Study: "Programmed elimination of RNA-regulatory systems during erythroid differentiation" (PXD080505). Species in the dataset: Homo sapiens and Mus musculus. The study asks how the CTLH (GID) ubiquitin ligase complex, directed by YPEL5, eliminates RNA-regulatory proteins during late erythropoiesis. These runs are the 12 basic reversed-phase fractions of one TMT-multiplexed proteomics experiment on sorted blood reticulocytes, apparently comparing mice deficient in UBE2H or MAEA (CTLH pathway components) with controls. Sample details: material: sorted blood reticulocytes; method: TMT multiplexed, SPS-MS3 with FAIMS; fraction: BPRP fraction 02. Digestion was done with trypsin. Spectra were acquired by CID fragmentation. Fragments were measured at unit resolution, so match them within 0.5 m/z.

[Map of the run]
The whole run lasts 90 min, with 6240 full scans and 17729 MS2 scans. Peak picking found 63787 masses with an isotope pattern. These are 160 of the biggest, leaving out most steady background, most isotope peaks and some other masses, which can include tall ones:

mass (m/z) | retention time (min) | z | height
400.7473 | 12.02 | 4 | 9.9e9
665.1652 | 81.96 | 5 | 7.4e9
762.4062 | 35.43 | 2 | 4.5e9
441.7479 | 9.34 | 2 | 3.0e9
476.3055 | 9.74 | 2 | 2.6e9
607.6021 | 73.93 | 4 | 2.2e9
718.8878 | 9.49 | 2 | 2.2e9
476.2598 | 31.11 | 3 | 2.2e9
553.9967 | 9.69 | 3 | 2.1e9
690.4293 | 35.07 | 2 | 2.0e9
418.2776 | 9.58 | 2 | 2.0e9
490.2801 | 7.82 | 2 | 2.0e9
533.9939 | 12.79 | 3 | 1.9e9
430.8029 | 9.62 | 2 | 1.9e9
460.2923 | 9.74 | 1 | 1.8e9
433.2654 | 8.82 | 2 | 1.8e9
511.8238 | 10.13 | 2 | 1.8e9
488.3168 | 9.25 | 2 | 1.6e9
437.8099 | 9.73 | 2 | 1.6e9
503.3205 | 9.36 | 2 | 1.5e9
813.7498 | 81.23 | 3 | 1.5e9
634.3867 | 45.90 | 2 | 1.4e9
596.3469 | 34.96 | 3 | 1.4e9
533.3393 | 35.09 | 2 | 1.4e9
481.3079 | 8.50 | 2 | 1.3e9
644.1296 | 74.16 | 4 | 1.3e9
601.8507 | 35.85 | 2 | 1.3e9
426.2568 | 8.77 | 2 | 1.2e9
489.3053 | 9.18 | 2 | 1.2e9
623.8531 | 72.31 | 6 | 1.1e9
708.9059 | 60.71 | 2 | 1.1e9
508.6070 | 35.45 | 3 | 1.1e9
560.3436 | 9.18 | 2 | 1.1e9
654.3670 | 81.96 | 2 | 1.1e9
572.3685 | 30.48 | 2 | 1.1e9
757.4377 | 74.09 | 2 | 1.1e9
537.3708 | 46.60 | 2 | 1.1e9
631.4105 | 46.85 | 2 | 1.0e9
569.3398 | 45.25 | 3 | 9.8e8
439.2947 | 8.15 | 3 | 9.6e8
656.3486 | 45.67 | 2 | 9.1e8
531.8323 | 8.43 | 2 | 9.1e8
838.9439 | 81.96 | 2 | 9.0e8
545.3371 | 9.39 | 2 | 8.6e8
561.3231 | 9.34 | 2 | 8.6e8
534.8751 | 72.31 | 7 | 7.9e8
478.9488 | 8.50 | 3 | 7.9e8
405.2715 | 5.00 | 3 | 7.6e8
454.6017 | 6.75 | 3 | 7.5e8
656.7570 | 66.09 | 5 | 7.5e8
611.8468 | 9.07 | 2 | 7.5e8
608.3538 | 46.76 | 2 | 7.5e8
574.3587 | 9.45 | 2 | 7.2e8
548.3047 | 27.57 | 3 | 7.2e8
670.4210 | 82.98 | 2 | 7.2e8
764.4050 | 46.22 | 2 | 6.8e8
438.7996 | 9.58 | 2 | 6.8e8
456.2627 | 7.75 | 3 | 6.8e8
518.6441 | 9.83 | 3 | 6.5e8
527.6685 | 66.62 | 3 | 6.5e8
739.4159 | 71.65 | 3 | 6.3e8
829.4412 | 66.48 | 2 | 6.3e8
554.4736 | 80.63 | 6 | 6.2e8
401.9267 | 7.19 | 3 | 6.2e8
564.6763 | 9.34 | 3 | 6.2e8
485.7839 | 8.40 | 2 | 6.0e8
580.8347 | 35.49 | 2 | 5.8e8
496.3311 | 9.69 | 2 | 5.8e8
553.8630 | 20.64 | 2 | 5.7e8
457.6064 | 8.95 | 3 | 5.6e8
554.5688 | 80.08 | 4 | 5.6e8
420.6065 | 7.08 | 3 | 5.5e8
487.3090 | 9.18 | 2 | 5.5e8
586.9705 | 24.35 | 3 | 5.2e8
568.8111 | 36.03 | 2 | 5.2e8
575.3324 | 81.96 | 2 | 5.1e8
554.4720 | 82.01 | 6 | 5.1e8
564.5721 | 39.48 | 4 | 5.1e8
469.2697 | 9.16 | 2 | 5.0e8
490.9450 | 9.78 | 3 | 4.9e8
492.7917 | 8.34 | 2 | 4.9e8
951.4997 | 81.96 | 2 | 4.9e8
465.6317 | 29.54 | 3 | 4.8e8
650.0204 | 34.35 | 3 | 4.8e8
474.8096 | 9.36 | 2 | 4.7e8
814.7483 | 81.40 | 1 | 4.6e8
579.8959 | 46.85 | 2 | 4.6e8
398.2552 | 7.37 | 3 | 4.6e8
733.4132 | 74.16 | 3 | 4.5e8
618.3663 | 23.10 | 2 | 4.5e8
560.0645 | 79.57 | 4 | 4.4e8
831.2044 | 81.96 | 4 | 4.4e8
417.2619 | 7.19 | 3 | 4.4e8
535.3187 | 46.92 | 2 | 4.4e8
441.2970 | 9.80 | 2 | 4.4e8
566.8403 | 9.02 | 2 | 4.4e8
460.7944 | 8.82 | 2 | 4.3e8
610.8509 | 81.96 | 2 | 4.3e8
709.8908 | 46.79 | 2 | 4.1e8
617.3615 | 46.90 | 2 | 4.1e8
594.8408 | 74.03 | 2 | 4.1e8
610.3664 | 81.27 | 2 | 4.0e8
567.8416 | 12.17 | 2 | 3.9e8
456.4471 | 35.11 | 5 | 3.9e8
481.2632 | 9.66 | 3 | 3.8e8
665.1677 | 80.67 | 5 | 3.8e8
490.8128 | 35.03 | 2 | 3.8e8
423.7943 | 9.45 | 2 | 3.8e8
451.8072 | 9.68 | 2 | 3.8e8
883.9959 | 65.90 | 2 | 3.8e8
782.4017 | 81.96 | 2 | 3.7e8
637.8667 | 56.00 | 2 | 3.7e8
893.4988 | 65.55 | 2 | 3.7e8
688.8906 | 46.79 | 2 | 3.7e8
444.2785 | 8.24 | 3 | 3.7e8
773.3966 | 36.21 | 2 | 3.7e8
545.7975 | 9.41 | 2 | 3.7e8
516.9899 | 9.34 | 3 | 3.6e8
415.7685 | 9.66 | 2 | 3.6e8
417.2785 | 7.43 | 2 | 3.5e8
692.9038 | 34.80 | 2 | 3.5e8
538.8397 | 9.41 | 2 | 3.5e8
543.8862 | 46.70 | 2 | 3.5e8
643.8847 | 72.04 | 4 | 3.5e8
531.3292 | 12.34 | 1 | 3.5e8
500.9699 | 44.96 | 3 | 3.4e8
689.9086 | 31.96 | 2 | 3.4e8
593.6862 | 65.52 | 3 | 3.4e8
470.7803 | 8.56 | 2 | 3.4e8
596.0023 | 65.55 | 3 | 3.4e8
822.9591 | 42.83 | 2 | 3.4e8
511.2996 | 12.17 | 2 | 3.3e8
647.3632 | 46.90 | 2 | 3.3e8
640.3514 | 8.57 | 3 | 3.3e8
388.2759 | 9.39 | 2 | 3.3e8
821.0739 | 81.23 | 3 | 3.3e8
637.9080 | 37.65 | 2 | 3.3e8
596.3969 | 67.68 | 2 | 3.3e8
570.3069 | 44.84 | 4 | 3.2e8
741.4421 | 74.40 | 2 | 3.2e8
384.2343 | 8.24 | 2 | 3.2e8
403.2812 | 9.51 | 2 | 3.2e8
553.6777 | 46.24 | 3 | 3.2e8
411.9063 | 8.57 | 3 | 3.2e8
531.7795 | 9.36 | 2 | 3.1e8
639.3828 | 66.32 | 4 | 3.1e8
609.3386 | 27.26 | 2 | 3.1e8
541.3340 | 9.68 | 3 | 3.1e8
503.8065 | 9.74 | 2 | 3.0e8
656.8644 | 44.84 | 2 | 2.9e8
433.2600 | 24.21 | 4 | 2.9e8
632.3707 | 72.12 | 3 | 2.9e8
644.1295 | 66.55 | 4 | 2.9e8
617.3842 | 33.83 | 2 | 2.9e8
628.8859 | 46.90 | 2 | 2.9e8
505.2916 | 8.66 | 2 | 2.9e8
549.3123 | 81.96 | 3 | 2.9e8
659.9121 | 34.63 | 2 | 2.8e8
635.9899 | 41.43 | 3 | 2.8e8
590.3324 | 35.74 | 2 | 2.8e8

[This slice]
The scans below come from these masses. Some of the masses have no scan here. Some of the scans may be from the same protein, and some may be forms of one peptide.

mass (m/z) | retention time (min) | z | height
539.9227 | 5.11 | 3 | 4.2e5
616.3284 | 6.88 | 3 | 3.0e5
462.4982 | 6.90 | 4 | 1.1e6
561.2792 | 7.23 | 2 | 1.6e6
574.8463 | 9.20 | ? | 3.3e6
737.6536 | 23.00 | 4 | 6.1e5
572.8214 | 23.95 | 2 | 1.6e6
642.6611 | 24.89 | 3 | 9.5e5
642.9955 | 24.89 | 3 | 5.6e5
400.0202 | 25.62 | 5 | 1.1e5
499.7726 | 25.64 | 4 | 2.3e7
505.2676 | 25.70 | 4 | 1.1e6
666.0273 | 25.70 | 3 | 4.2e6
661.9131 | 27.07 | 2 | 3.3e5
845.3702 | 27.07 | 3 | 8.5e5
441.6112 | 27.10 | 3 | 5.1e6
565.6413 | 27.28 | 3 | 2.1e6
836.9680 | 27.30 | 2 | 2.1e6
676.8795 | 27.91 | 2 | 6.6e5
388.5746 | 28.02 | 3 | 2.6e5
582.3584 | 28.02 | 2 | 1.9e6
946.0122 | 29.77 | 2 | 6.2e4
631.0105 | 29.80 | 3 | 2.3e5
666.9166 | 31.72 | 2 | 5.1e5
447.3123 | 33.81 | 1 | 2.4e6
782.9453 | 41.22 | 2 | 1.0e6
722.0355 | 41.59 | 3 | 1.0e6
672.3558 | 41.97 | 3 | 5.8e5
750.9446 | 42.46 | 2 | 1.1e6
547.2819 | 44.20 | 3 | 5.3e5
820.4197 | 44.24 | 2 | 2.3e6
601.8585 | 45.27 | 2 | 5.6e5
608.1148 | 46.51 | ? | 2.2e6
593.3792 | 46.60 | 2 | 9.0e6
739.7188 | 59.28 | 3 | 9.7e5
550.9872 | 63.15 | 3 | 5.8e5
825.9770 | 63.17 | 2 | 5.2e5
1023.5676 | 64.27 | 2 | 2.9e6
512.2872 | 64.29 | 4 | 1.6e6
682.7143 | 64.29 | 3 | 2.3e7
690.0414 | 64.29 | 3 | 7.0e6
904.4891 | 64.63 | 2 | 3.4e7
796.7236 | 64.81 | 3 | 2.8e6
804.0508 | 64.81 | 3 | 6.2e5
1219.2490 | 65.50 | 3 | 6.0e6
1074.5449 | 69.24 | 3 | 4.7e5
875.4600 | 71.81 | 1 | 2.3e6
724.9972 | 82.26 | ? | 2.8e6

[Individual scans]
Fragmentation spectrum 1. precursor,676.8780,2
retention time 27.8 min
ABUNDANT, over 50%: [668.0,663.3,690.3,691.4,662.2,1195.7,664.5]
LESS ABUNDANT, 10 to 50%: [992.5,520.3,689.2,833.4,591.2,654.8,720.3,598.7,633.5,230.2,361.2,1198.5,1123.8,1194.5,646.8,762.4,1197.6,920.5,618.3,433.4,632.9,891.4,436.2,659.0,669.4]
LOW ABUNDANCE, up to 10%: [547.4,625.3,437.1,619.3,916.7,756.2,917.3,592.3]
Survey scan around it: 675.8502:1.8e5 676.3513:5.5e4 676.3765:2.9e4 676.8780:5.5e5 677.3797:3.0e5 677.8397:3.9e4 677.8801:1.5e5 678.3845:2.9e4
Candidates:
  (+229.16)-MTEELSGK(+229.16) (prob. 0.99)
Assignments: 433.4 y2+, 520.3 y3+, 633.5 y4+, 762.4 y5+, 891.4 y6+, 992.5 y7+, 361.2 b1+, 591.2 b3+, 720.3 b4+, 833.4 b5+, 920.5 b6+, 668.0 p-H2O++, 592.3 b3+ 13C

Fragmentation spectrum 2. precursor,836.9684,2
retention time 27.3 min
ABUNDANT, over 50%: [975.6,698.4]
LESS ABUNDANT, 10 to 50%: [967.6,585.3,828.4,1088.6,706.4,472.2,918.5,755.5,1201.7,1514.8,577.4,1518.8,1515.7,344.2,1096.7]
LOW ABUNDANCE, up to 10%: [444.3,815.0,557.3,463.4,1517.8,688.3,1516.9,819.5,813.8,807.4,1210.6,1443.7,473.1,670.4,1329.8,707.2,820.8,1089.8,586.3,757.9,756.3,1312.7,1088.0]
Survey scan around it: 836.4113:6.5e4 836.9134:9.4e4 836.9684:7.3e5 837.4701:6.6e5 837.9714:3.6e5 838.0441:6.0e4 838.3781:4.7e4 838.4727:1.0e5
Candidates:
  (+229.16)-NQLLGPDENSK(+229.16) (prob. 0.99)
Assignments: 463.4 y2+, 577.4 y3+, 706.4 y4+, 918.5 y6+, 975.6 y7+, 1088.6 y8+, 1201.7 y9+, 1329.8 y10+, 344.2 b1+, 472.2 b2+, 585.3 b3+, 698.4 b4+, 755.5 b5+, 967.6 b7+, 1096.7 b8+, 1210.6 b9+, 688.3 y4-H2O+, 1312.7 y10-NH3+, 444.3 a2+, 557.3 a3+, 670.4 a4+, 828.4 p-H2O++, 473.1 b2+ 13C, 586.3 b3+ 13C, 707.2 y4+ 13C, 756.3 b5+ 13C, 1089.8 y8+ 13C

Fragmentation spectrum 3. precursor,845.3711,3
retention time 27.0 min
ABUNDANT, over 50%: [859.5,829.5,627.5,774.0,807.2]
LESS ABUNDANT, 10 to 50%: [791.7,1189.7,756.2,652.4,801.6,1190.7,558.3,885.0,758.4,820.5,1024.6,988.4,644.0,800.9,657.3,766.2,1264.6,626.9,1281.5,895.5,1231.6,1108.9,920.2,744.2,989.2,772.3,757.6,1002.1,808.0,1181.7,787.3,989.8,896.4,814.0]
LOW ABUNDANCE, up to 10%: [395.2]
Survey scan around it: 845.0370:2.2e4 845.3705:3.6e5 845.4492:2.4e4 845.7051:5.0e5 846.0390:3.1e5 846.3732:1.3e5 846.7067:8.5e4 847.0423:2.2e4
Candidates: no peptide assigned

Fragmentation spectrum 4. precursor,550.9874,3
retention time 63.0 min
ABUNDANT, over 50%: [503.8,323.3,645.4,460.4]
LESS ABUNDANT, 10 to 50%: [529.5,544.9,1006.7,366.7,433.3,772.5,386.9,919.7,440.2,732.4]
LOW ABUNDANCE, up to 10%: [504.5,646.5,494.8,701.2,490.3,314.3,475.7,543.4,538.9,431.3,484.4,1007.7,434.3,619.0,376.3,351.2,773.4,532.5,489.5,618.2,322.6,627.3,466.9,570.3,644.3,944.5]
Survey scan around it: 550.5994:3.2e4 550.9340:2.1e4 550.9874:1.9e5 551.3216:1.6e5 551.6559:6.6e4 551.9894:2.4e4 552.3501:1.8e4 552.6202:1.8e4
Candidates:
  (+229.16)-SLSALAFSPDGK(+229.16) (prob. 0.99)
Assignments: 376.3 y1+, 433.3 y2+, 645.4 y4+, 323.3 y4++, 732.4 y5+, 366.7 y5++, 440.2 y6++, 475.7 y7++, 532.5 y8++, 772.5 b6+, 386.9 b6++, 919.7 b7+, 460.4 b7++, 1006.7 b8+, 503.8 b8++, 431.3 y6-H2O++, 570.3 b4-H2O+, 494.8 b8-H2O++, 543.4 b9-H2O++, 434.3 y2+ 13C, 646.5 y4+ 13C, 773.4 b6+ 13C, 1007.7 b8+ 13C

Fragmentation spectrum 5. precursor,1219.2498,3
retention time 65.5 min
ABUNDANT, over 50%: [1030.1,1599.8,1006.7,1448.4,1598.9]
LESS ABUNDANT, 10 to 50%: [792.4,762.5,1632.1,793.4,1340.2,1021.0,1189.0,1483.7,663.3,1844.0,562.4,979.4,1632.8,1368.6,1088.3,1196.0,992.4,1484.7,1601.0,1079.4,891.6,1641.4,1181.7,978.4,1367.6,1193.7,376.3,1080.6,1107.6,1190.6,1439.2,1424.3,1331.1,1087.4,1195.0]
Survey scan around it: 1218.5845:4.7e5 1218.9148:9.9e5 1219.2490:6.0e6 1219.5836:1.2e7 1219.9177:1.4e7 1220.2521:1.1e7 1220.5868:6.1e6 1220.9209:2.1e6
Candidates:
  (+229.16)-QTSTDPFTTSSTDPFSASSNSSNTSVETWK(+229.16) (prob. 0.90)
Assignments: 376.3 y1+, 562.4 y2+, 663.3 y3+, 792.4 y4+, 891.6 y5+, 978.4 y6+, 1193.7 y8+, 1367.6 y10+, 1087.4 y18++, 762.5 b5+, 1006.7 b7+, 1107.6 b8+, 1483.7 b12+, 1088.3 b19++, 1189.0 b21++, 1190.6 b9-H2O+, 1632.1 b29-H2O++, 1079.4 y7+ or b19-H2O++, 1598.9 b13+ or y28++, 1484.7 b12+ 13C

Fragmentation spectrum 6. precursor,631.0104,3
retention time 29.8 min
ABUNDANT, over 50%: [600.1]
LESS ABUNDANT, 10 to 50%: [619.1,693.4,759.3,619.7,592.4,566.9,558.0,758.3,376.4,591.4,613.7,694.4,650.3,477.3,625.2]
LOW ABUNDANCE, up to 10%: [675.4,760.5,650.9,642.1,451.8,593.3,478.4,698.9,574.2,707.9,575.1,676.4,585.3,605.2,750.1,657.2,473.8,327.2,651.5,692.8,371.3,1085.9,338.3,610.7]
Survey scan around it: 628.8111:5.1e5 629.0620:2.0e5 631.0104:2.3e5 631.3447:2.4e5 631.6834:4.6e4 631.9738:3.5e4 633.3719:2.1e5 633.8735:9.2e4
Candidates:
  (+229.16)-LNQSSPDNLTDTK(+229.16) (prob. 0.99)
Assignments: 376.4 y1+, 477.3 y2+, 592.4 y3+, 693.4 y4+, 566.9 y8++, 585.3 b3+, 600.1 b9++, 650.3 b10++, 707.9 b11++, 758.3 b12++, 675.4 y4-H2O+, 451.8 y6-H2O++, 558.0 y8-H2O++, 698.9 b11-H2O++, 625.2 p-H2O+++, 478.4 y2+ 13C, 593.3 y3+ 13C, 694.4 y4+ 13C

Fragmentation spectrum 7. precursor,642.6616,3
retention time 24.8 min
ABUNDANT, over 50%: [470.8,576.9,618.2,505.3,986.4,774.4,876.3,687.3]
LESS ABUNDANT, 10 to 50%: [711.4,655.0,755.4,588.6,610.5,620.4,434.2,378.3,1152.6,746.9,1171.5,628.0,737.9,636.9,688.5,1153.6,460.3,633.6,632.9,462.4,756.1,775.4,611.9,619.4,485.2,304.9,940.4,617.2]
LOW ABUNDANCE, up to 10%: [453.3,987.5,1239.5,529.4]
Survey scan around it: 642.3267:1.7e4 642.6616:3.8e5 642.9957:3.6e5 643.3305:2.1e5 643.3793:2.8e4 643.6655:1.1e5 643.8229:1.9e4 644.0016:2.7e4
Candidates:
  (+229.16)-VMQVSPDGQHLASGDR (prob. 0.99)
Assignments: 434.2 y4+, 505.3 y5+, 618.2 y6+, 755.4 y7+, 378.3 y7++, 940.4 y9+, 470.8 y9++, 1152.6 y11+, 576.9 y11++, 1239.5 y12+, 620.4 y12++, 460.3 b2+, 687.3 b4+, 774.4 b5+, 986.4 b7+, 1171.5 b9+, 655.0 b10++, 711.4 b11++, 746.9 b12++, 876.3 b15++, 737.9 b12-H2O++, 636.9 p-H2O+++, 619.4 y6+ 13C, 775.4 b5+ 13C, 987.5 b7+ 13C, 1153.6 y11+ 13C

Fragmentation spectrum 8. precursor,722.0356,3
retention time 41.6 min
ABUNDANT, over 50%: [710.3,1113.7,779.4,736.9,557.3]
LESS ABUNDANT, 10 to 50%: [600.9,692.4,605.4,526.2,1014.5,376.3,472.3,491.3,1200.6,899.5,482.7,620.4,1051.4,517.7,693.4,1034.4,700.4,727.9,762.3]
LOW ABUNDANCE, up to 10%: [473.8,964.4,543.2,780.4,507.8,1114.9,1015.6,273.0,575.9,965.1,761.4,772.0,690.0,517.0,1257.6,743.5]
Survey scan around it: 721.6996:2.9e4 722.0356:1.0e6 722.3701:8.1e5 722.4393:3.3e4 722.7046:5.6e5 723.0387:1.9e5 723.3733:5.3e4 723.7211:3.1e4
Candidates:
  (+229.16)-IEPSGWDVSGQSSNDK(+229.16) (prob. 0.99)
Assignments: 376.3 y1+, 491.3 y2+, 605.4 y3+, 692.4 y4+, 779.4 y5+, 964.4 y7+, 482.7 y7++, 1051.4 y8+, 526.2 y8++, 575.9 y9++, 472.3 b2+, 899.5 b6+, 1014.5 b7+, 507.8 b7++, 1113.7 b8+, 557.3 b8++, 1200.6 b9+, 600.9 b9++, 1257.6 b10+, 736.9 b12++, 761.4 y5-H2O+, 762.3 y5-NH3+, 620.4 b10-H2O++, 727.9 b12-H2O++, 1015.6 b7+ 13C, 1114.9 b8+ 13C

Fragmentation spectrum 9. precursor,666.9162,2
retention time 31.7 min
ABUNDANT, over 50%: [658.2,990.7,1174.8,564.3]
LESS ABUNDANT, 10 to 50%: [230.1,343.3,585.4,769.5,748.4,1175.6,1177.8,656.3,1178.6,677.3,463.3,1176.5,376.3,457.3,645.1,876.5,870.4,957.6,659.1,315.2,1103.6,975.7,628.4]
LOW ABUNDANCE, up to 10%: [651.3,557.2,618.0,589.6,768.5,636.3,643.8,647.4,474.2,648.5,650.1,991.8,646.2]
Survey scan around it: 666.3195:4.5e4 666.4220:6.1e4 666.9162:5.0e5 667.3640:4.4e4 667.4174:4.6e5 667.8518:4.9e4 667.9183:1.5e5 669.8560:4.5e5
Candidates:
  (+229.16)-INQALTSK(+229.16) (prob. 0.99)
Assignments: 376.3 y1+, 463.3 y2+, 564.3 y3+, 677.3 y4+, 748.4 y5+, 876.5 y6+, 990.7 y7+, 343.3 b1+, 457.3 b2+, 585.4 b3+, 656.3 b4+, 769.5 b5+, 870.4 b6+, 957.6 b7+, 315.2 a1+, 557.2 a3+, 628.4 a4+, 658.2 p-H2O++, 991.8 y7+ 13C

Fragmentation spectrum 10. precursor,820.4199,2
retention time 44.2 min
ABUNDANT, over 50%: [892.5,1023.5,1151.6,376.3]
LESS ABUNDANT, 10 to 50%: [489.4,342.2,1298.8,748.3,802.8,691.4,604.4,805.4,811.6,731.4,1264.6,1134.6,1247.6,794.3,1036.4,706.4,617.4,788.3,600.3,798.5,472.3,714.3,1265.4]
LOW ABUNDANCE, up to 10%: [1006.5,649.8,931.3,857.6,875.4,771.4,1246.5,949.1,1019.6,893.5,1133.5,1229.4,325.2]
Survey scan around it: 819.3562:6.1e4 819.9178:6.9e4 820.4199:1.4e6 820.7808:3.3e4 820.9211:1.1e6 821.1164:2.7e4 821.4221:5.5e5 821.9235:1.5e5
Candidates:
  NNLFQMSNSDIK(+229.16) (prob. 0.99)
Assignments: 376.3 y1+, 489.4 y2+, 604.4 y3+, 691.4 y4+, 805.4 y5+, 892.5 y6+, 1023.5 y7+, 1151.6 y8+, 1298.8 y9+, 649.8 y9++, 706.4 y10++, 342.2 b3+, 617.4 b5+, 748.3 b6+, 1036.4 b9+, 1264.6 b11+, 875.4 y6-NH3+, 1006.5 y7-NH3+, 325.2 b3-NH3+, 472.3 b4-NH3+, 600.3 b5-NH3+, 731.4 b6-NH3+, 1019.6 b9-NH3+, 1246.5 b11-H2O+, 1247.6 b11-NH3+, 1134.6 y8-NH3+ or b10-NH3+, 811.6 p-H2O++, 893.5 y6+ 13C, 1265.4 b11+ 13C

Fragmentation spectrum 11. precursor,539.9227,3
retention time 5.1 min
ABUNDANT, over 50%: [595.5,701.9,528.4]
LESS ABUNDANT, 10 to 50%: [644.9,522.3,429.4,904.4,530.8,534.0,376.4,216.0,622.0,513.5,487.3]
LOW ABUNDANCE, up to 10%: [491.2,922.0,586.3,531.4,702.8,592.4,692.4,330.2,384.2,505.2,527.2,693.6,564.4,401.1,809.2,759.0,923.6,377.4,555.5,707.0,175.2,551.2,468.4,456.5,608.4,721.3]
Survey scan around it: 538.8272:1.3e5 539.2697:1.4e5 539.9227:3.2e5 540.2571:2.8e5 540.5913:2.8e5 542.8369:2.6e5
Candidates:
  TNNVSEHEDTDK(+229.16) (prob. 0.99)
Assignments: 376.4 y1+, 491.2 y2+, 592.4 y3+, 487.3 y6++, 595.5 y8++, 644.9 y9++, 701.9 y10++, 468.4 y10+++, 759.0 y11++, 216.0 b2+, 330.2 b3+, 429.4 b4+, 456.5 b8++, 513.5 b9++, 564.4 b10++, 622.0 b11++, 586.3 y8-H2O++, 534.0 p-H2O+++, 377.4 y1+ 13C

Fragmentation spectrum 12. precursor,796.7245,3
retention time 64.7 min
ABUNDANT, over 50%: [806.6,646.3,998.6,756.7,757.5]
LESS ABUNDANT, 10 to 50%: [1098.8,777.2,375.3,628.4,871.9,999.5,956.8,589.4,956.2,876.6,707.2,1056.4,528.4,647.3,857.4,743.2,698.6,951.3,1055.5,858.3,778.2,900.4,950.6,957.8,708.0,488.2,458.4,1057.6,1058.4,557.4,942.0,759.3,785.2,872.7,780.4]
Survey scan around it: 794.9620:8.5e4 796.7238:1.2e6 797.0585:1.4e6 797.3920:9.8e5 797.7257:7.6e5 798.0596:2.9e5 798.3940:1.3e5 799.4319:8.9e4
Candidates:
  (+229.16)-C(+57.02)C(+57.02)SGYVVQDDVVMGTLTVR (prob. 0.99)
Assignments: 375.3 y3+, 589.4 y5+, 646.3 y6+, 777.2 y7+, 857.4 b5+, 1055.5 b7+, 707.2 b10++, 756.7 b11++, 806.6 b12++, 871.9 b13++, 900.4 b14++, 951.3 b15++, 698.6 b10-H2O++, 942.0 b15-H2O++, 998.6 b16-H2O++, 1098.8 b18-H2O++, 488.2 y4+ or y9++, 876.6 y8+ or y16++, 647.3 y6+ 13C, 778.2 y7+ 13C

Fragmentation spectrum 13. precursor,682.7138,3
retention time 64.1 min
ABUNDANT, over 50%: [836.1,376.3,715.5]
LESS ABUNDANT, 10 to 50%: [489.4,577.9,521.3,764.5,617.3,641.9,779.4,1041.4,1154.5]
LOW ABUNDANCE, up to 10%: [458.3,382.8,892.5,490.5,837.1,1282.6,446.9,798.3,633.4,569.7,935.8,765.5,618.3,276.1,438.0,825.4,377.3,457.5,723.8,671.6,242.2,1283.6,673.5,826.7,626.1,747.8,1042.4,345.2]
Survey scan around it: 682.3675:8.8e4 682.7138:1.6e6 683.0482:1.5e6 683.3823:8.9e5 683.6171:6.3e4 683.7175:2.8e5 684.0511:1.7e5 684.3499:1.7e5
Candidates:
  (+229.16)-DIPNENELQFQIK(+229.16) (prob. 0.99)
Assignments: 376.3 y1+, 489.4 y2+, 617.3 y3+, 764.5 y4+, 382.8 y4++, 892.5 y5+, 446.9 y5++, 345.2 b1+, 458.3 b2+, 798.3 b5+, 1041.4 b7+, 521.3 b7++, 1154.5 b8+, 577.9 b8++, 1282.6 b9+, 641.9 b9++, 715.5 b10++, 779.4 b11++, 836.1 b12++, 377.3 y1+ 13C, 490.5 y2+ 13C, 618.3 y3+ 13C, 765.5 y4+ 13C, 1042.4 b7+ 13C, 1283.6 b9+ 13C

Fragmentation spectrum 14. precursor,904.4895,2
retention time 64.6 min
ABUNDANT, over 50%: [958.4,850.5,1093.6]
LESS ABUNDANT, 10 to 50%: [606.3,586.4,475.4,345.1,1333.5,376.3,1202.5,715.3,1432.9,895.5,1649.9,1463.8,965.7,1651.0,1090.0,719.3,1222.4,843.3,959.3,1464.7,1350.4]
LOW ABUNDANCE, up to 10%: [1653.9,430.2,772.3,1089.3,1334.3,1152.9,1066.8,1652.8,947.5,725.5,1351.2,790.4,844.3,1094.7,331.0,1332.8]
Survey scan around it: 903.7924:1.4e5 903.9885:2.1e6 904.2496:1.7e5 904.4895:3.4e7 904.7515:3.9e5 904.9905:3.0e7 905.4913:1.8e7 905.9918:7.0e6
Candidates: unassigned

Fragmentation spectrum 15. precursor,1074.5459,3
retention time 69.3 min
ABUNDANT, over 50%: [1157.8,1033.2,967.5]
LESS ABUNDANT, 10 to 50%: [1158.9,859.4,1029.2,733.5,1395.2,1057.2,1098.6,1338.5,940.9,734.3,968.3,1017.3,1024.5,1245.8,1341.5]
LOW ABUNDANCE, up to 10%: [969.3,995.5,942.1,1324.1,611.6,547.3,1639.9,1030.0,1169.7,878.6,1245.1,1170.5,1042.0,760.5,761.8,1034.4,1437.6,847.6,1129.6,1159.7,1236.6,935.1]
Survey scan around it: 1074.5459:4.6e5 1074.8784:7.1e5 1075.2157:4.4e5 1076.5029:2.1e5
Candidates:
  (+229.16)-C(+57.02)ELQVGLQPGQAEQLTASDPHWLTTGR (prob. 0.90)
Assignments: 547.3 y5+, 733.5 y6+, 967.5 y8+, 1169.7 y10+, 1341.5 y12+, 1033.2 y19++, 760.5 b4+, 859.4 b5+, 1157.8 b8+, 1639.9 b13+, 940.9 b15++, 1245.1 b21++, 1338.5 b22++, 1437.6 y13-NH3+, 847.6 y15-H2O++, 1129.6 a8+, 1024.5 y19-NH3++ or y19-H2O++, 968.3 y8+ 13C, 1158.9 b8+ 13C

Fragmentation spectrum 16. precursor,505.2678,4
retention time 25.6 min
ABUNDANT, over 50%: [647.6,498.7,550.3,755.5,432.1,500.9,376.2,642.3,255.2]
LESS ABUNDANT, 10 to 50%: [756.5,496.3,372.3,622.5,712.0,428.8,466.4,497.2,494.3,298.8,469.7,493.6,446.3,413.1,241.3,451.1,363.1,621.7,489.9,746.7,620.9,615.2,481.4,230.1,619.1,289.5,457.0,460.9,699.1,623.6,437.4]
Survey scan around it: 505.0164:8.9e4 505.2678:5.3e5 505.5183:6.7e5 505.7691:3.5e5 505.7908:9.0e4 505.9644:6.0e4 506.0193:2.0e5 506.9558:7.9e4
Candidates: none found

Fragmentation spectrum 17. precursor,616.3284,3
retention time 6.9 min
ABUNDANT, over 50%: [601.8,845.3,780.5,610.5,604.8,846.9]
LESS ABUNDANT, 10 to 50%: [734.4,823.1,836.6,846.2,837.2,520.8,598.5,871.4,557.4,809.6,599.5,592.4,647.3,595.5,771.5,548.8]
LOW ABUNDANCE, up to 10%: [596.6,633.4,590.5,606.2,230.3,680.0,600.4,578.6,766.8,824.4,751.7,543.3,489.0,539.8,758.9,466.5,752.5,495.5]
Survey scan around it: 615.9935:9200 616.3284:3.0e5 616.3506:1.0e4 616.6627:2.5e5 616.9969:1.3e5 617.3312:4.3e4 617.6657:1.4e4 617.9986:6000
Candidates:
  (+229.16)-YTRPQTHSSASGGIR (prob. 0.99)
Assignments: 647.3 y7+, 734.4 y8+, 871.4 y9+, 557.4 b7++, 680.0 b10++, 751.7 b12++, 780.5 b13++, 520.8 b13+++, 836.6 b14++, 543.3 y6-NH3+, 590.5 y12-H2O++, 633.4 b3-NH3+, 771.5 b13-H2O++, 610.5 p-H2O+++

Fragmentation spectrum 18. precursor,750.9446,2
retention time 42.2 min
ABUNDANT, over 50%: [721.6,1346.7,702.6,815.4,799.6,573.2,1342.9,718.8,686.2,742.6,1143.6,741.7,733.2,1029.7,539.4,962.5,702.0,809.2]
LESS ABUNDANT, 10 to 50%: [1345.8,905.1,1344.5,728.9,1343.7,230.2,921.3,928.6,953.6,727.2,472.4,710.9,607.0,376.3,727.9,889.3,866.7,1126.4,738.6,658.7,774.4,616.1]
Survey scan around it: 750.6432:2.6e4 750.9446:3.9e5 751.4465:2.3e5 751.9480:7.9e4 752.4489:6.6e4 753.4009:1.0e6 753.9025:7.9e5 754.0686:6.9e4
Candidates:
  (+229.16)-QNTLLYYK(+229.16) (prob. 0.99)
Assignments: 376.3 y1+, 539.4 y2+, 702.6 y3+, 815.4 y4+, 928.6 y5+, 1029.7 y6+, 1143.6 y7+, 472.4 b2+, 573.2 b3+, 686.2 b4+, 799.6 b5+, 962.5 b6+, 1126.4 y7-NH3+, 741.7 p-H2O++

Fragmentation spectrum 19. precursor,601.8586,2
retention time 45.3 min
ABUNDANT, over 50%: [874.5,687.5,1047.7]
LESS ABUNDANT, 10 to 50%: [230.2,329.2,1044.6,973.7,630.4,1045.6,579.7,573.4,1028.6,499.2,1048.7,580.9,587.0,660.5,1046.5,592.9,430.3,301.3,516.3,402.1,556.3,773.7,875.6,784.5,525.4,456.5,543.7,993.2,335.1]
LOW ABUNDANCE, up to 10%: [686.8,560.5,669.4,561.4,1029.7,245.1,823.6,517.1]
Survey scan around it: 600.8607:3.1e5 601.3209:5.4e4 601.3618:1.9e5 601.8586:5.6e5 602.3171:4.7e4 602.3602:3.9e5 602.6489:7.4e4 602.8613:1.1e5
Candidates:
  (+229.16)-VTLSGPPFR (prob. 0.99)
Assignments: 516.3 y4+, 573.4 y5+, 660.5 y6+, 874.5 y8+, 329.2 b1+, 430.3 b2+, 630.4 b4+, 687.5 b5+, 784.5 b6+, 1028.6 b8+, 499.2 y4-NH3+, 556.3 y5-NH3+, 525.4 b3-H2O+, 669.4 b5-H2O+, 301.3 a1+, 592.9 p-H2O++, 875.6 y8+ 13C, 1029.7 b8+ 13C

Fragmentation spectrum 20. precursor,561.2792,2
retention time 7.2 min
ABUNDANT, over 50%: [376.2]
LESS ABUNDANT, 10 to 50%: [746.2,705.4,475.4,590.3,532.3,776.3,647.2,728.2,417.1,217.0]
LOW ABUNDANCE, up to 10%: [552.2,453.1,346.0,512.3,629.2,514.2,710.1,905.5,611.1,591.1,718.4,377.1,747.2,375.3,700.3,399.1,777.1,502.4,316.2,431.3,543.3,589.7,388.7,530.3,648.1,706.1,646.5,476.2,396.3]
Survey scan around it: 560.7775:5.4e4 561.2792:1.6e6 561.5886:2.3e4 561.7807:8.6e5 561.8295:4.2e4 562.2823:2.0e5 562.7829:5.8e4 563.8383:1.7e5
Candidates:
  TDEADDVK(+229.16) (prob. 0.99)
Assignments: 376.2 y1+, 475.4 y2+, 590.3 y3+, 705.4 y4+, 776.3 y5+, 905.5 y6+, 453.1 y6++, 217.0 b2+, 346.0 b3+, 417.1 b4+, 532.3 b5+, 647.2 b6+, 746.2 b7+, 399.1 b4-H2O+, 514.2 b5-H2O+, 629.2 b6-H2O+, 728.2 b7-H2O+, 552.2 p-H2O++, 377.1 y1+ 13C, 476.2 y2+ 13C, 648.1 b6+ 13C, 747.2 b7+ 13C, 777.1 y5+ 13C

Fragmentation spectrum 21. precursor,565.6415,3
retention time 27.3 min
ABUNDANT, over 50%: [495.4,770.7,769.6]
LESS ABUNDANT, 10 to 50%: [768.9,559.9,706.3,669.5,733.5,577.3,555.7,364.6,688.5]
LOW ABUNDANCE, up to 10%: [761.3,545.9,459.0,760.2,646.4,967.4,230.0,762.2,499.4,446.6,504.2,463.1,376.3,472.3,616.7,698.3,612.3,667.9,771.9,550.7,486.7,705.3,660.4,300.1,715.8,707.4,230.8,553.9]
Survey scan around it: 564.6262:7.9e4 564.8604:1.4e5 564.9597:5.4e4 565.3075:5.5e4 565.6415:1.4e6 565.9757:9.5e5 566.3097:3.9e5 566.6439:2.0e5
Against scan 2, the neutral mass is about 21.98 Da heavier. The peaks in common include scan 2's b2+, b4+, y2+, y3+ and y4+.
Candidates:
  (+229.16)-NQLLGPDENSK(+229.16) with a sodium ion in place of a proton (+21.982 Da); the site is not settled (prob. 0.90)
Assignments: 376.3 y1+, 463.1 y2+, 577.3 y3+, 706.3 y4+, 499.4 y7++, 555.7 y8++, 612.3 y9++, 472.3 b2+, 698.3 b4+, 495.4 b7++, 616.7 b9++, 660.4 b10++, 688.5 y4-H2O+, 550.7 b8-H2O++, 707.4 y4+ 13C

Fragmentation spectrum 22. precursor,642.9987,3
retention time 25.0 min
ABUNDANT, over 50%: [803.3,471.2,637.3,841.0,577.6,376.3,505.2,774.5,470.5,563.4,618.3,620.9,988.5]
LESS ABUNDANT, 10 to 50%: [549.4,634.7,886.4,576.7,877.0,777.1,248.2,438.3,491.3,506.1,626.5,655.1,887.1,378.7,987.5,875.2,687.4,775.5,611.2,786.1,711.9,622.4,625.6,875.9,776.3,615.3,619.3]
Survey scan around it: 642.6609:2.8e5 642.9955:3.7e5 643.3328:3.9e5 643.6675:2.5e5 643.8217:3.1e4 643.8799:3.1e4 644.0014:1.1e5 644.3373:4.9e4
Candidates: none found

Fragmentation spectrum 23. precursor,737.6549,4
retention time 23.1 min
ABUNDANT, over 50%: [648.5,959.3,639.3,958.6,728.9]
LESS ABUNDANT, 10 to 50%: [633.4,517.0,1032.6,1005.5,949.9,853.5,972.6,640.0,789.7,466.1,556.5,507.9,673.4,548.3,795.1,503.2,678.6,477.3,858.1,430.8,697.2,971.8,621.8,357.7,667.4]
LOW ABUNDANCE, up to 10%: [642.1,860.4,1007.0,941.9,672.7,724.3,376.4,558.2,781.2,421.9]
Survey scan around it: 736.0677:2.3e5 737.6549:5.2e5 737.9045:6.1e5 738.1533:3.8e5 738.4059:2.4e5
Candidates:
  (+229.16)-EAQSSQATPLQTNK(+229.16)PGSSEATK(+229.16) (prob. 0.90)
Assignments: 376.4 y1+, 477.3 y2+, 548.3 y3+, 1005.5 y8+, 789.7 y11++, 853.5 y12++, 958.6 y14++, 639.3 y14+++, 558.2 b3+, 860.4 b6+, 1032.6 b8+

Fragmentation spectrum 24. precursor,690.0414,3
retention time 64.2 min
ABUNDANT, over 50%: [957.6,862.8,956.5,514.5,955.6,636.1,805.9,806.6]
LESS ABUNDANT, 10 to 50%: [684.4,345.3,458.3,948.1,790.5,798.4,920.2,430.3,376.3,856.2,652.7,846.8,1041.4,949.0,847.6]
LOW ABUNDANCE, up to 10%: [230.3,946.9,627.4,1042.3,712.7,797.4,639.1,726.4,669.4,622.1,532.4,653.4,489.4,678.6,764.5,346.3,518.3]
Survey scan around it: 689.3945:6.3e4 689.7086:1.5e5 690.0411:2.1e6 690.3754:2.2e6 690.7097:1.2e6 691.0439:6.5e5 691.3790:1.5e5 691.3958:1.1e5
Candidates: unknown

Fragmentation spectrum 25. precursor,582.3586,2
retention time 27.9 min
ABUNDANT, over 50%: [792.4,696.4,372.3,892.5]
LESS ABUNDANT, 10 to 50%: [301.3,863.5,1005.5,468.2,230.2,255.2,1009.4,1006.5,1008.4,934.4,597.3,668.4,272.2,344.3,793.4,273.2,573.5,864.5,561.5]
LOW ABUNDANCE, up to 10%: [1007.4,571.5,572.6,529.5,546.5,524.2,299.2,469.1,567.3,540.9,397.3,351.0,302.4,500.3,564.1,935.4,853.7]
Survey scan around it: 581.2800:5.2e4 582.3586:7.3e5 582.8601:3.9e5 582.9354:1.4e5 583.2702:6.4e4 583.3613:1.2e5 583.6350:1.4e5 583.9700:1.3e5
Candidates:
  (+229.16)-AAPQVPVPR (prob. 0.99)
Assignments: 272.2 y2+, 468.2 y4+, 567.3 y5+, 792.4 y7+, 863.5 y8+, 301.3 b1+, 372.3 b2+, 597.3 b4+, 696.4 b5+, 892.5 b7+, 255.2 y2-NH3+, 344.3 a2+, 573.5 p-H2O++, 469.1 y4+ 13C, 864.5 y8+ 13C

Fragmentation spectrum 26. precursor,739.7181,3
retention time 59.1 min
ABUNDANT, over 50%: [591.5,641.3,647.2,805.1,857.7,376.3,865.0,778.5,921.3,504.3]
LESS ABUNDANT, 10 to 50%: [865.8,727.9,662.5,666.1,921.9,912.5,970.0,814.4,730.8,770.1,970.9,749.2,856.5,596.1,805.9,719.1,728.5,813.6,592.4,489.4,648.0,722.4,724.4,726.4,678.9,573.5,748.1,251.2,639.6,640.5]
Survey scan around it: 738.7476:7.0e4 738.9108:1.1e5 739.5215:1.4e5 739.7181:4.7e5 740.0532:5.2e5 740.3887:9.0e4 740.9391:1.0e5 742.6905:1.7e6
Candidates:
  DYPLPDVAHVTM(+15.99)LSASQK(+229.16) (prob. 0.90)
Assignments: 504.3 y2+, 591.5 y3+, 662.5 y4+, 749.2 y5+, 865.0 y14++, 970.0 y16++, 647.2 y16+++, 489.4 b4+, 778.5 b14++, 814.4 b15++, 857.7 b16++, 805.1 b15-H2O++, 251.2 a2+, 376.3 y1+ or b3+, 912.5 b17-H2O++ or y15-H2O++, 921.3 b17++ or y15++, 592.4 y3+ 13C

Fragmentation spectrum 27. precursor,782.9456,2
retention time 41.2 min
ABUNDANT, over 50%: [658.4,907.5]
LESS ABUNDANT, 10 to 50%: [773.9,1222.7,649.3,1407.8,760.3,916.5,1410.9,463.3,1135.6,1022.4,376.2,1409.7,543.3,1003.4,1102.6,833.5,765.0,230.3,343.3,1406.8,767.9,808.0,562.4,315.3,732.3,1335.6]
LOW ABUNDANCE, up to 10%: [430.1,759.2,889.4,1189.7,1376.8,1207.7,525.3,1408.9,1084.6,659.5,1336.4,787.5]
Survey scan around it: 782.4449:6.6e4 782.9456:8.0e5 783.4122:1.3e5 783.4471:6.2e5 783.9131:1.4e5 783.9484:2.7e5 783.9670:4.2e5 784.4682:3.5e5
Candidates:
  (+229.16)-LSLDEESVSK(+229.16) (prob. 0.99)
Assignments: 376.2 y1+, 463.3 y2+, 562.4 y3+, 649.3 y4+, 907.5 y6+, 1022.4 y7+, 1135.6 y8+, 1222.7 y9+, 343.3 b1+, 543.3 b3+, 658.4 b4+, 787.5 b5+, 916.5 b6+, 1003.4 b7+, 1102.6 b8+, 1189.7 b9+, 889.4 y6-H2O+, 525.3 b3-H2O+, 1084.6 b8-H2O+, 315.3 a1+, 773.9 p-H2O++, 659.5 b4+ 13C

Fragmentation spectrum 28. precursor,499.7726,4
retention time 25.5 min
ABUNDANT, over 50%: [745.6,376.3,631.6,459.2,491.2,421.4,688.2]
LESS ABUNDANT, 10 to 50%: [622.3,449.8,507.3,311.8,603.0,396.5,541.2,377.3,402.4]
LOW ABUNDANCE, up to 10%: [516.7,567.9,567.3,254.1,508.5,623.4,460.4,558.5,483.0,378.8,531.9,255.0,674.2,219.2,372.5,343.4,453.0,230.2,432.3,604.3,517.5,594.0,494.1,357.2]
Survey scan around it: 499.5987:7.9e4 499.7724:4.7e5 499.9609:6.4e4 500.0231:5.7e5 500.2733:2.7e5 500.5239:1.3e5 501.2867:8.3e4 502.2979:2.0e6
Candidates:
  (+229.16)-AAHSEGHITAGLDMK(+229.16) (prob. 0.99)
Assignments: 376.3 y1+, 507.3 y2+, 254.1 y2++, 622.3 y3+, 311.8 y3++, 432.3 y6++, 483.0 y7++, 516.7 b8++, 567.3 b9++, 603.0 b10++, 402.4 b10+++, 631.6 b11++, 421.4 b11+++, 688.2 b12++, 459.2 b12+++, 745.6 b13++, 541.2 b14+++, 377.3 y1+ 13C, 508.5 y2+ 13C, 623.4 y3+ 13C

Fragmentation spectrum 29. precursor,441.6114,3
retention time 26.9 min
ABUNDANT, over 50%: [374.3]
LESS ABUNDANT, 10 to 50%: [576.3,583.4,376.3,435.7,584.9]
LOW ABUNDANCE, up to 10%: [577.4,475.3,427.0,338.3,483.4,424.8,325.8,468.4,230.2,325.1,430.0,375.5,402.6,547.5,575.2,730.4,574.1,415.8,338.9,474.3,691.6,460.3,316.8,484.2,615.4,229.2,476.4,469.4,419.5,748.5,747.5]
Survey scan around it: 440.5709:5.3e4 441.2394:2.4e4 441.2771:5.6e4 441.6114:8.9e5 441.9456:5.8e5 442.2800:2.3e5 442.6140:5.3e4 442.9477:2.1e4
Candidates:
  (+229.16)-RVFDTVK(+229.16) (prob. 0.99)
Assignments: 376.3 y1+, 475.3 y2+, 576.3 y3+, 374.3 b4++, 424.8 b5++, 468.4 b2-NH3+, 435.7 p-H2O+++, 469.4 b2-NH3+ 13C, 476.4 y2+ 13C, 577.4 y3+ 13C

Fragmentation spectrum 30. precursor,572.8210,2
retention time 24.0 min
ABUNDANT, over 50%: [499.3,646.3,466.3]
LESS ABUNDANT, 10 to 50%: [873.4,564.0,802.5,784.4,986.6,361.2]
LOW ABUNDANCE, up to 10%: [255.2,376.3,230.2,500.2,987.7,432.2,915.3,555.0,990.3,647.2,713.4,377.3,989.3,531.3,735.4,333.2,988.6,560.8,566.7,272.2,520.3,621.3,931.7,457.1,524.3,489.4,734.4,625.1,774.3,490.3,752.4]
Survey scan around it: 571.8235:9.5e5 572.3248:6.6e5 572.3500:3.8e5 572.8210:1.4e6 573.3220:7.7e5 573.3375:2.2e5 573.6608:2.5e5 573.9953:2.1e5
Candidates:
  (+229.16)-MAVDGVAPR (prob. 0.99)
Assignments: 272.2 y2+, 499.3 y5+, 713.4 y7+, 784.4 y8+, 361.2 b1+, 432.2 b2+, 531.3 b3+, 646.3 b4+, 802.5 b6+, 873.4 b7+, 255.2 y2-NH3+, 333.2 a1+, 564.0 p-H2O++, 500.2 y5+ 13C, 647.2 b4+ 13C

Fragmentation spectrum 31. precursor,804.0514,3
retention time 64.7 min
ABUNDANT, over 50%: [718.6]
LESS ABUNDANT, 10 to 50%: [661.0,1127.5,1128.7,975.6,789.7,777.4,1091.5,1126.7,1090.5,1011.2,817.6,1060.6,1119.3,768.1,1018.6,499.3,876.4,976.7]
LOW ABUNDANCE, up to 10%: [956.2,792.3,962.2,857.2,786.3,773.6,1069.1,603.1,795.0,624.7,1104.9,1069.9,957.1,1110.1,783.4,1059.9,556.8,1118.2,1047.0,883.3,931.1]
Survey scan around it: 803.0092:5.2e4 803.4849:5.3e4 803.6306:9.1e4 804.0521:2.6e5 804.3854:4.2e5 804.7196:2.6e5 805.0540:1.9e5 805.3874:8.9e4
Candidates:
  (+229.16)-C(+57.02)C(+57.02)SGYVVQDDVVMGTLTVR + a sodium ion in place of a proton (+21.982 Da) (site open) (prob. 0.40)
  something unlisted (prob. 0.60)
Assignments: 876.4 y8+, 975.6 y9+, 1090.5 y10+, 931.1 y17++, 1011.2 y18++, 857.2 b5+, 956.2 b6+, 661.0 b9++, 718.6 b10++, 768.1 b11++, 817.6 b12++, 962.2 b15++, 1018.6 b16++, 1069.1 b17++, 1059.9 b17-H2O++, 777.4 y7+ or y14++, 957.1 b6+ 13C, 976.7 y9+ 13C

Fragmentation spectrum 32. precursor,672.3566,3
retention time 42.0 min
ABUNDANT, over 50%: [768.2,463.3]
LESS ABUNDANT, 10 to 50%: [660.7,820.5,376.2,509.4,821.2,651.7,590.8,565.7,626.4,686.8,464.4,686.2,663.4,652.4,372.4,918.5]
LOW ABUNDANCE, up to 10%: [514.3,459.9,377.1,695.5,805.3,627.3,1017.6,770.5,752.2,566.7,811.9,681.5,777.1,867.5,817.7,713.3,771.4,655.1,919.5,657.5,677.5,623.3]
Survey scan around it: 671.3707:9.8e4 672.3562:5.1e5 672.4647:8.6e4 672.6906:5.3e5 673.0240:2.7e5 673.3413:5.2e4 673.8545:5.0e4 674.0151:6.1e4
Candidates:
  (+229.16)-DC(+57.02)TQAIVLDGSYSK(+229.16) (prob. 0.99)
Assignments: 376.2 y1+, 463.3 y2+, 626.4 y3+, 713.3 y4+, 770.5 y5+, 805.3 b5+, 918.5 b6+, 459.9 b6++, 1017.6 b7+, 509.4 b7++, 565.7 b8++, 623.3 b9++, 651.7 b10++, 820.5 b13++, 867.5 y6-H2O+, 768.2 b12-H2O++, 695.5 b11++ or y4-H2O+, 377.1 y1+ 13C, 464.4 y2+ 13C, 627.3 y3+ 13C, 919.5 b6+ 13C

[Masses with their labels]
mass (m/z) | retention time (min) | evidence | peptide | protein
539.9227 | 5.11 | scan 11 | TNNVSEHEDTDK(+229.16) | Copb1
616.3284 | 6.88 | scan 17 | (+229.16)-YTRPQTHSSASGGIR | Camsap2
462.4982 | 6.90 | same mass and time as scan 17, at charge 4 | (+229.16)-YTRPQTHSSASGGIR | Camsap2
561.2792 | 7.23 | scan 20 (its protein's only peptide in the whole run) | TDEADDVK(+229.16) | Nemf (rests on one peptide)
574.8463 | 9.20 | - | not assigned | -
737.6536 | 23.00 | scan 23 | (+229.16)-EAQSSQATPLQTNK(+229.16)PGSSEATK(+229.16) | Xrn1
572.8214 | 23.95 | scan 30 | (+229.16)-MAVDGVAPR | Xrn1
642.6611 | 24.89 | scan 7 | (+229.16)-VMQVSPDGQHLASGDR | Wdr62
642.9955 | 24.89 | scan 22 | not assigned | -
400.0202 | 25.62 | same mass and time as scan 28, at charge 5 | (+229.16)-AAHSEGHITAGLDMK(+229.16) | Cct2
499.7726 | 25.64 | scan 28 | (+229.16)-AAHSEGHITAGLDMK(+229.16) | Cct2
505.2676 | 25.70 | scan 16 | not assigned | -
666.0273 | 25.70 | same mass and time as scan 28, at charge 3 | (+229.16)-AAHSEGHITAGLDMK(+229.16) | Cct2
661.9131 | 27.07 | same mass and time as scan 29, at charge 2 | (+229.16)-RVFDTVK(+229.16) | Trak2
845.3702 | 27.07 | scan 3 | not assigned | -
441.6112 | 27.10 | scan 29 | (+229.16)-RVFDTVK(+229.16) | Trak2
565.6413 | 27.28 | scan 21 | (+229.16)-NQLLGPDENSK(+229.16) and a sodium ion in place of a proton (+21.982 Da), position not fixed by the fragments | Ptpn6
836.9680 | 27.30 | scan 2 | (+229.16)-NQLLGPDENSK(+229.16) | Ptpn6
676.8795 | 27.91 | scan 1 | (+229.16)-MTEELSGK(+229.16) | Trak2
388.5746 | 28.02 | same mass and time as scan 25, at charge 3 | (+229.16)-AAPQVPVPR | Tubgcp2
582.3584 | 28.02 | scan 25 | (+229.16)-AAPQVPVPR | Tubgcp2
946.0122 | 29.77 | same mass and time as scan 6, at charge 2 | (+229.16)-LNQSSPDNLTDTK(+229.16) | Camsap2
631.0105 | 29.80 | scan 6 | (+229.16)-LNQSSPDNLTDTK(+229.16) | Camsap2
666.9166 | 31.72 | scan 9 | (+229.16)-INQALTSK(+229.16) | Rpap3
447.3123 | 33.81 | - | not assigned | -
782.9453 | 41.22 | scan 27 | (+229.16)-LSLDEESVSK(+229.16) | Trak2
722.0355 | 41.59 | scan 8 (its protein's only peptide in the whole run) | (+229.16)-IEPSGWDVSGQSSNDK(+229.16) | Hipk1 (rests on one peptide)
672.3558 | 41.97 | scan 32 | (+229.16)-DC(+57.02)TQAIVLDGSYSK(+229.16) | Rpap3
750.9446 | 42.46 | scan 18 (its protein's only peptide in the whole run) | (+229.16)-QNTLLYYK(+229.16) | Plek2 (rests on one peptide)
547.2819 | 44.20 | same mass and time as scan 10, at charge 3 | NNLFQMSNSDIK(+229.16) | Tapt1
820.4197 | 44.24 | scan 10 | NNLFQMSNSDIK(+229.16) | Tapt1
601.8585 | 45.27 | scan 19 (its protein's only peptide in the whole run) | (+229.16)-VTLSGPPFR | FRRS1 (rests on one peptide)
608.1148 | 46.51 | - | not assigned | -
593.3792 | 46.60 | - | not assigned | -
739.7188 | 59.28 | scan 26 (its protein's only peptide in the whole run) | DYPLPDVAHVTM(+15.99)LSASQK(+229.16) | Cox4i1 (rests on one peptide)
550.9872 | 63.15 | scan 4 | (+229.16)-SLSALAFSPDGK(+229.16) | Wdr62
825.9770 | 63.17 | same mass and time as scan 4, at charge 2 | (+229.16)-SLSALAFSPDGK(+229.16) | Wdr62
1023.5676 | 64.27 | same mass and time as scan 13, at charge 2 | (+229.16)-DIPNENELQFQIK(+229.16) | Ap2b1
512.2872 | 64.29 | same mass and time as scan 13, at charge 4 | (+229.16)-DIPNENELQFQIK(+229.16) | Ap2b1
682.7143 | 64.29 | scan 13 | (+229.16)-DIPNENELQFQIK(+229.16) | Ap2b1
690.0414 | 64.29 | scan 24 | not assigned | -
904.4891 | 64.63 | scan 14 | not assigned | -
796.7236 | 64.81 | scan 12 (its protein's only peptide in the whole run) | (+229.16)-C(+57.02)C(+57.02)SGYVVQDDVVMGTLTVR | Abcg2 (rests on one peptide)
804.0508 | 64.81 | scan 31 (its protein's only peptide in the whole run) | (+229.16)-C(+57.02)C(+57.02)SGYVVQDDVVMGTLTVR with a sodium ion in place of a proton (+21.982 Da) (unlocalised) (only a guess) | Abcg2, if the peptide is right (rests on one peptide)
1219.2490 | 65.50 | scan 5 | (+229.16)-QTSTDPFTTSSTDPFSASSNSSNTSVETWK(+229.16) | Eps15
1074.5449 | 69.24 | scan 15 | (+229.16)-C(+57.02)ELQVGLQPGQAEQLTASDPHWLTTGR | Armt1
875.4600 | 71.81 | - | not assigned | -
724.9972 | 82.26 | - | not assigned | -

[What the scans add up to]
- Scans 1, 27 and 29: 3 peptides of Trafficking protein, kinesin binding 2 (Trak2, Q6P9N8). These scans cover residues 266-273, 386-395 and 402-408 of its 913 residues.
- Scans 4 and 7: 2 peptides of WD repeat-containing protein 62 (Wdr62, Q3U3T8). These scans cover residues 113-124 and 497-512 of its 1523 residues.
- Scans 6 and 17: 2 peptides of Calmodulin-regulated spectrin-associated protein 2 (Camsap2, Q8C1B1). These scans cover residues 373-387 and 569-581 of its 1461 residues.
- Scans 9 and 32: 2 peptides of RNA polymerase II-associated protein 3 (Rpap3, Q9D706). These scans cover residues 245-252 and 340-353 of its 660 residues.
- Scans 23 and 30: 2 peptides of 5'-3' exoribonuclease 1 (Xrn1, P97789). These scans cover residues 83-91 and 1637-1658 of its 1719 residues.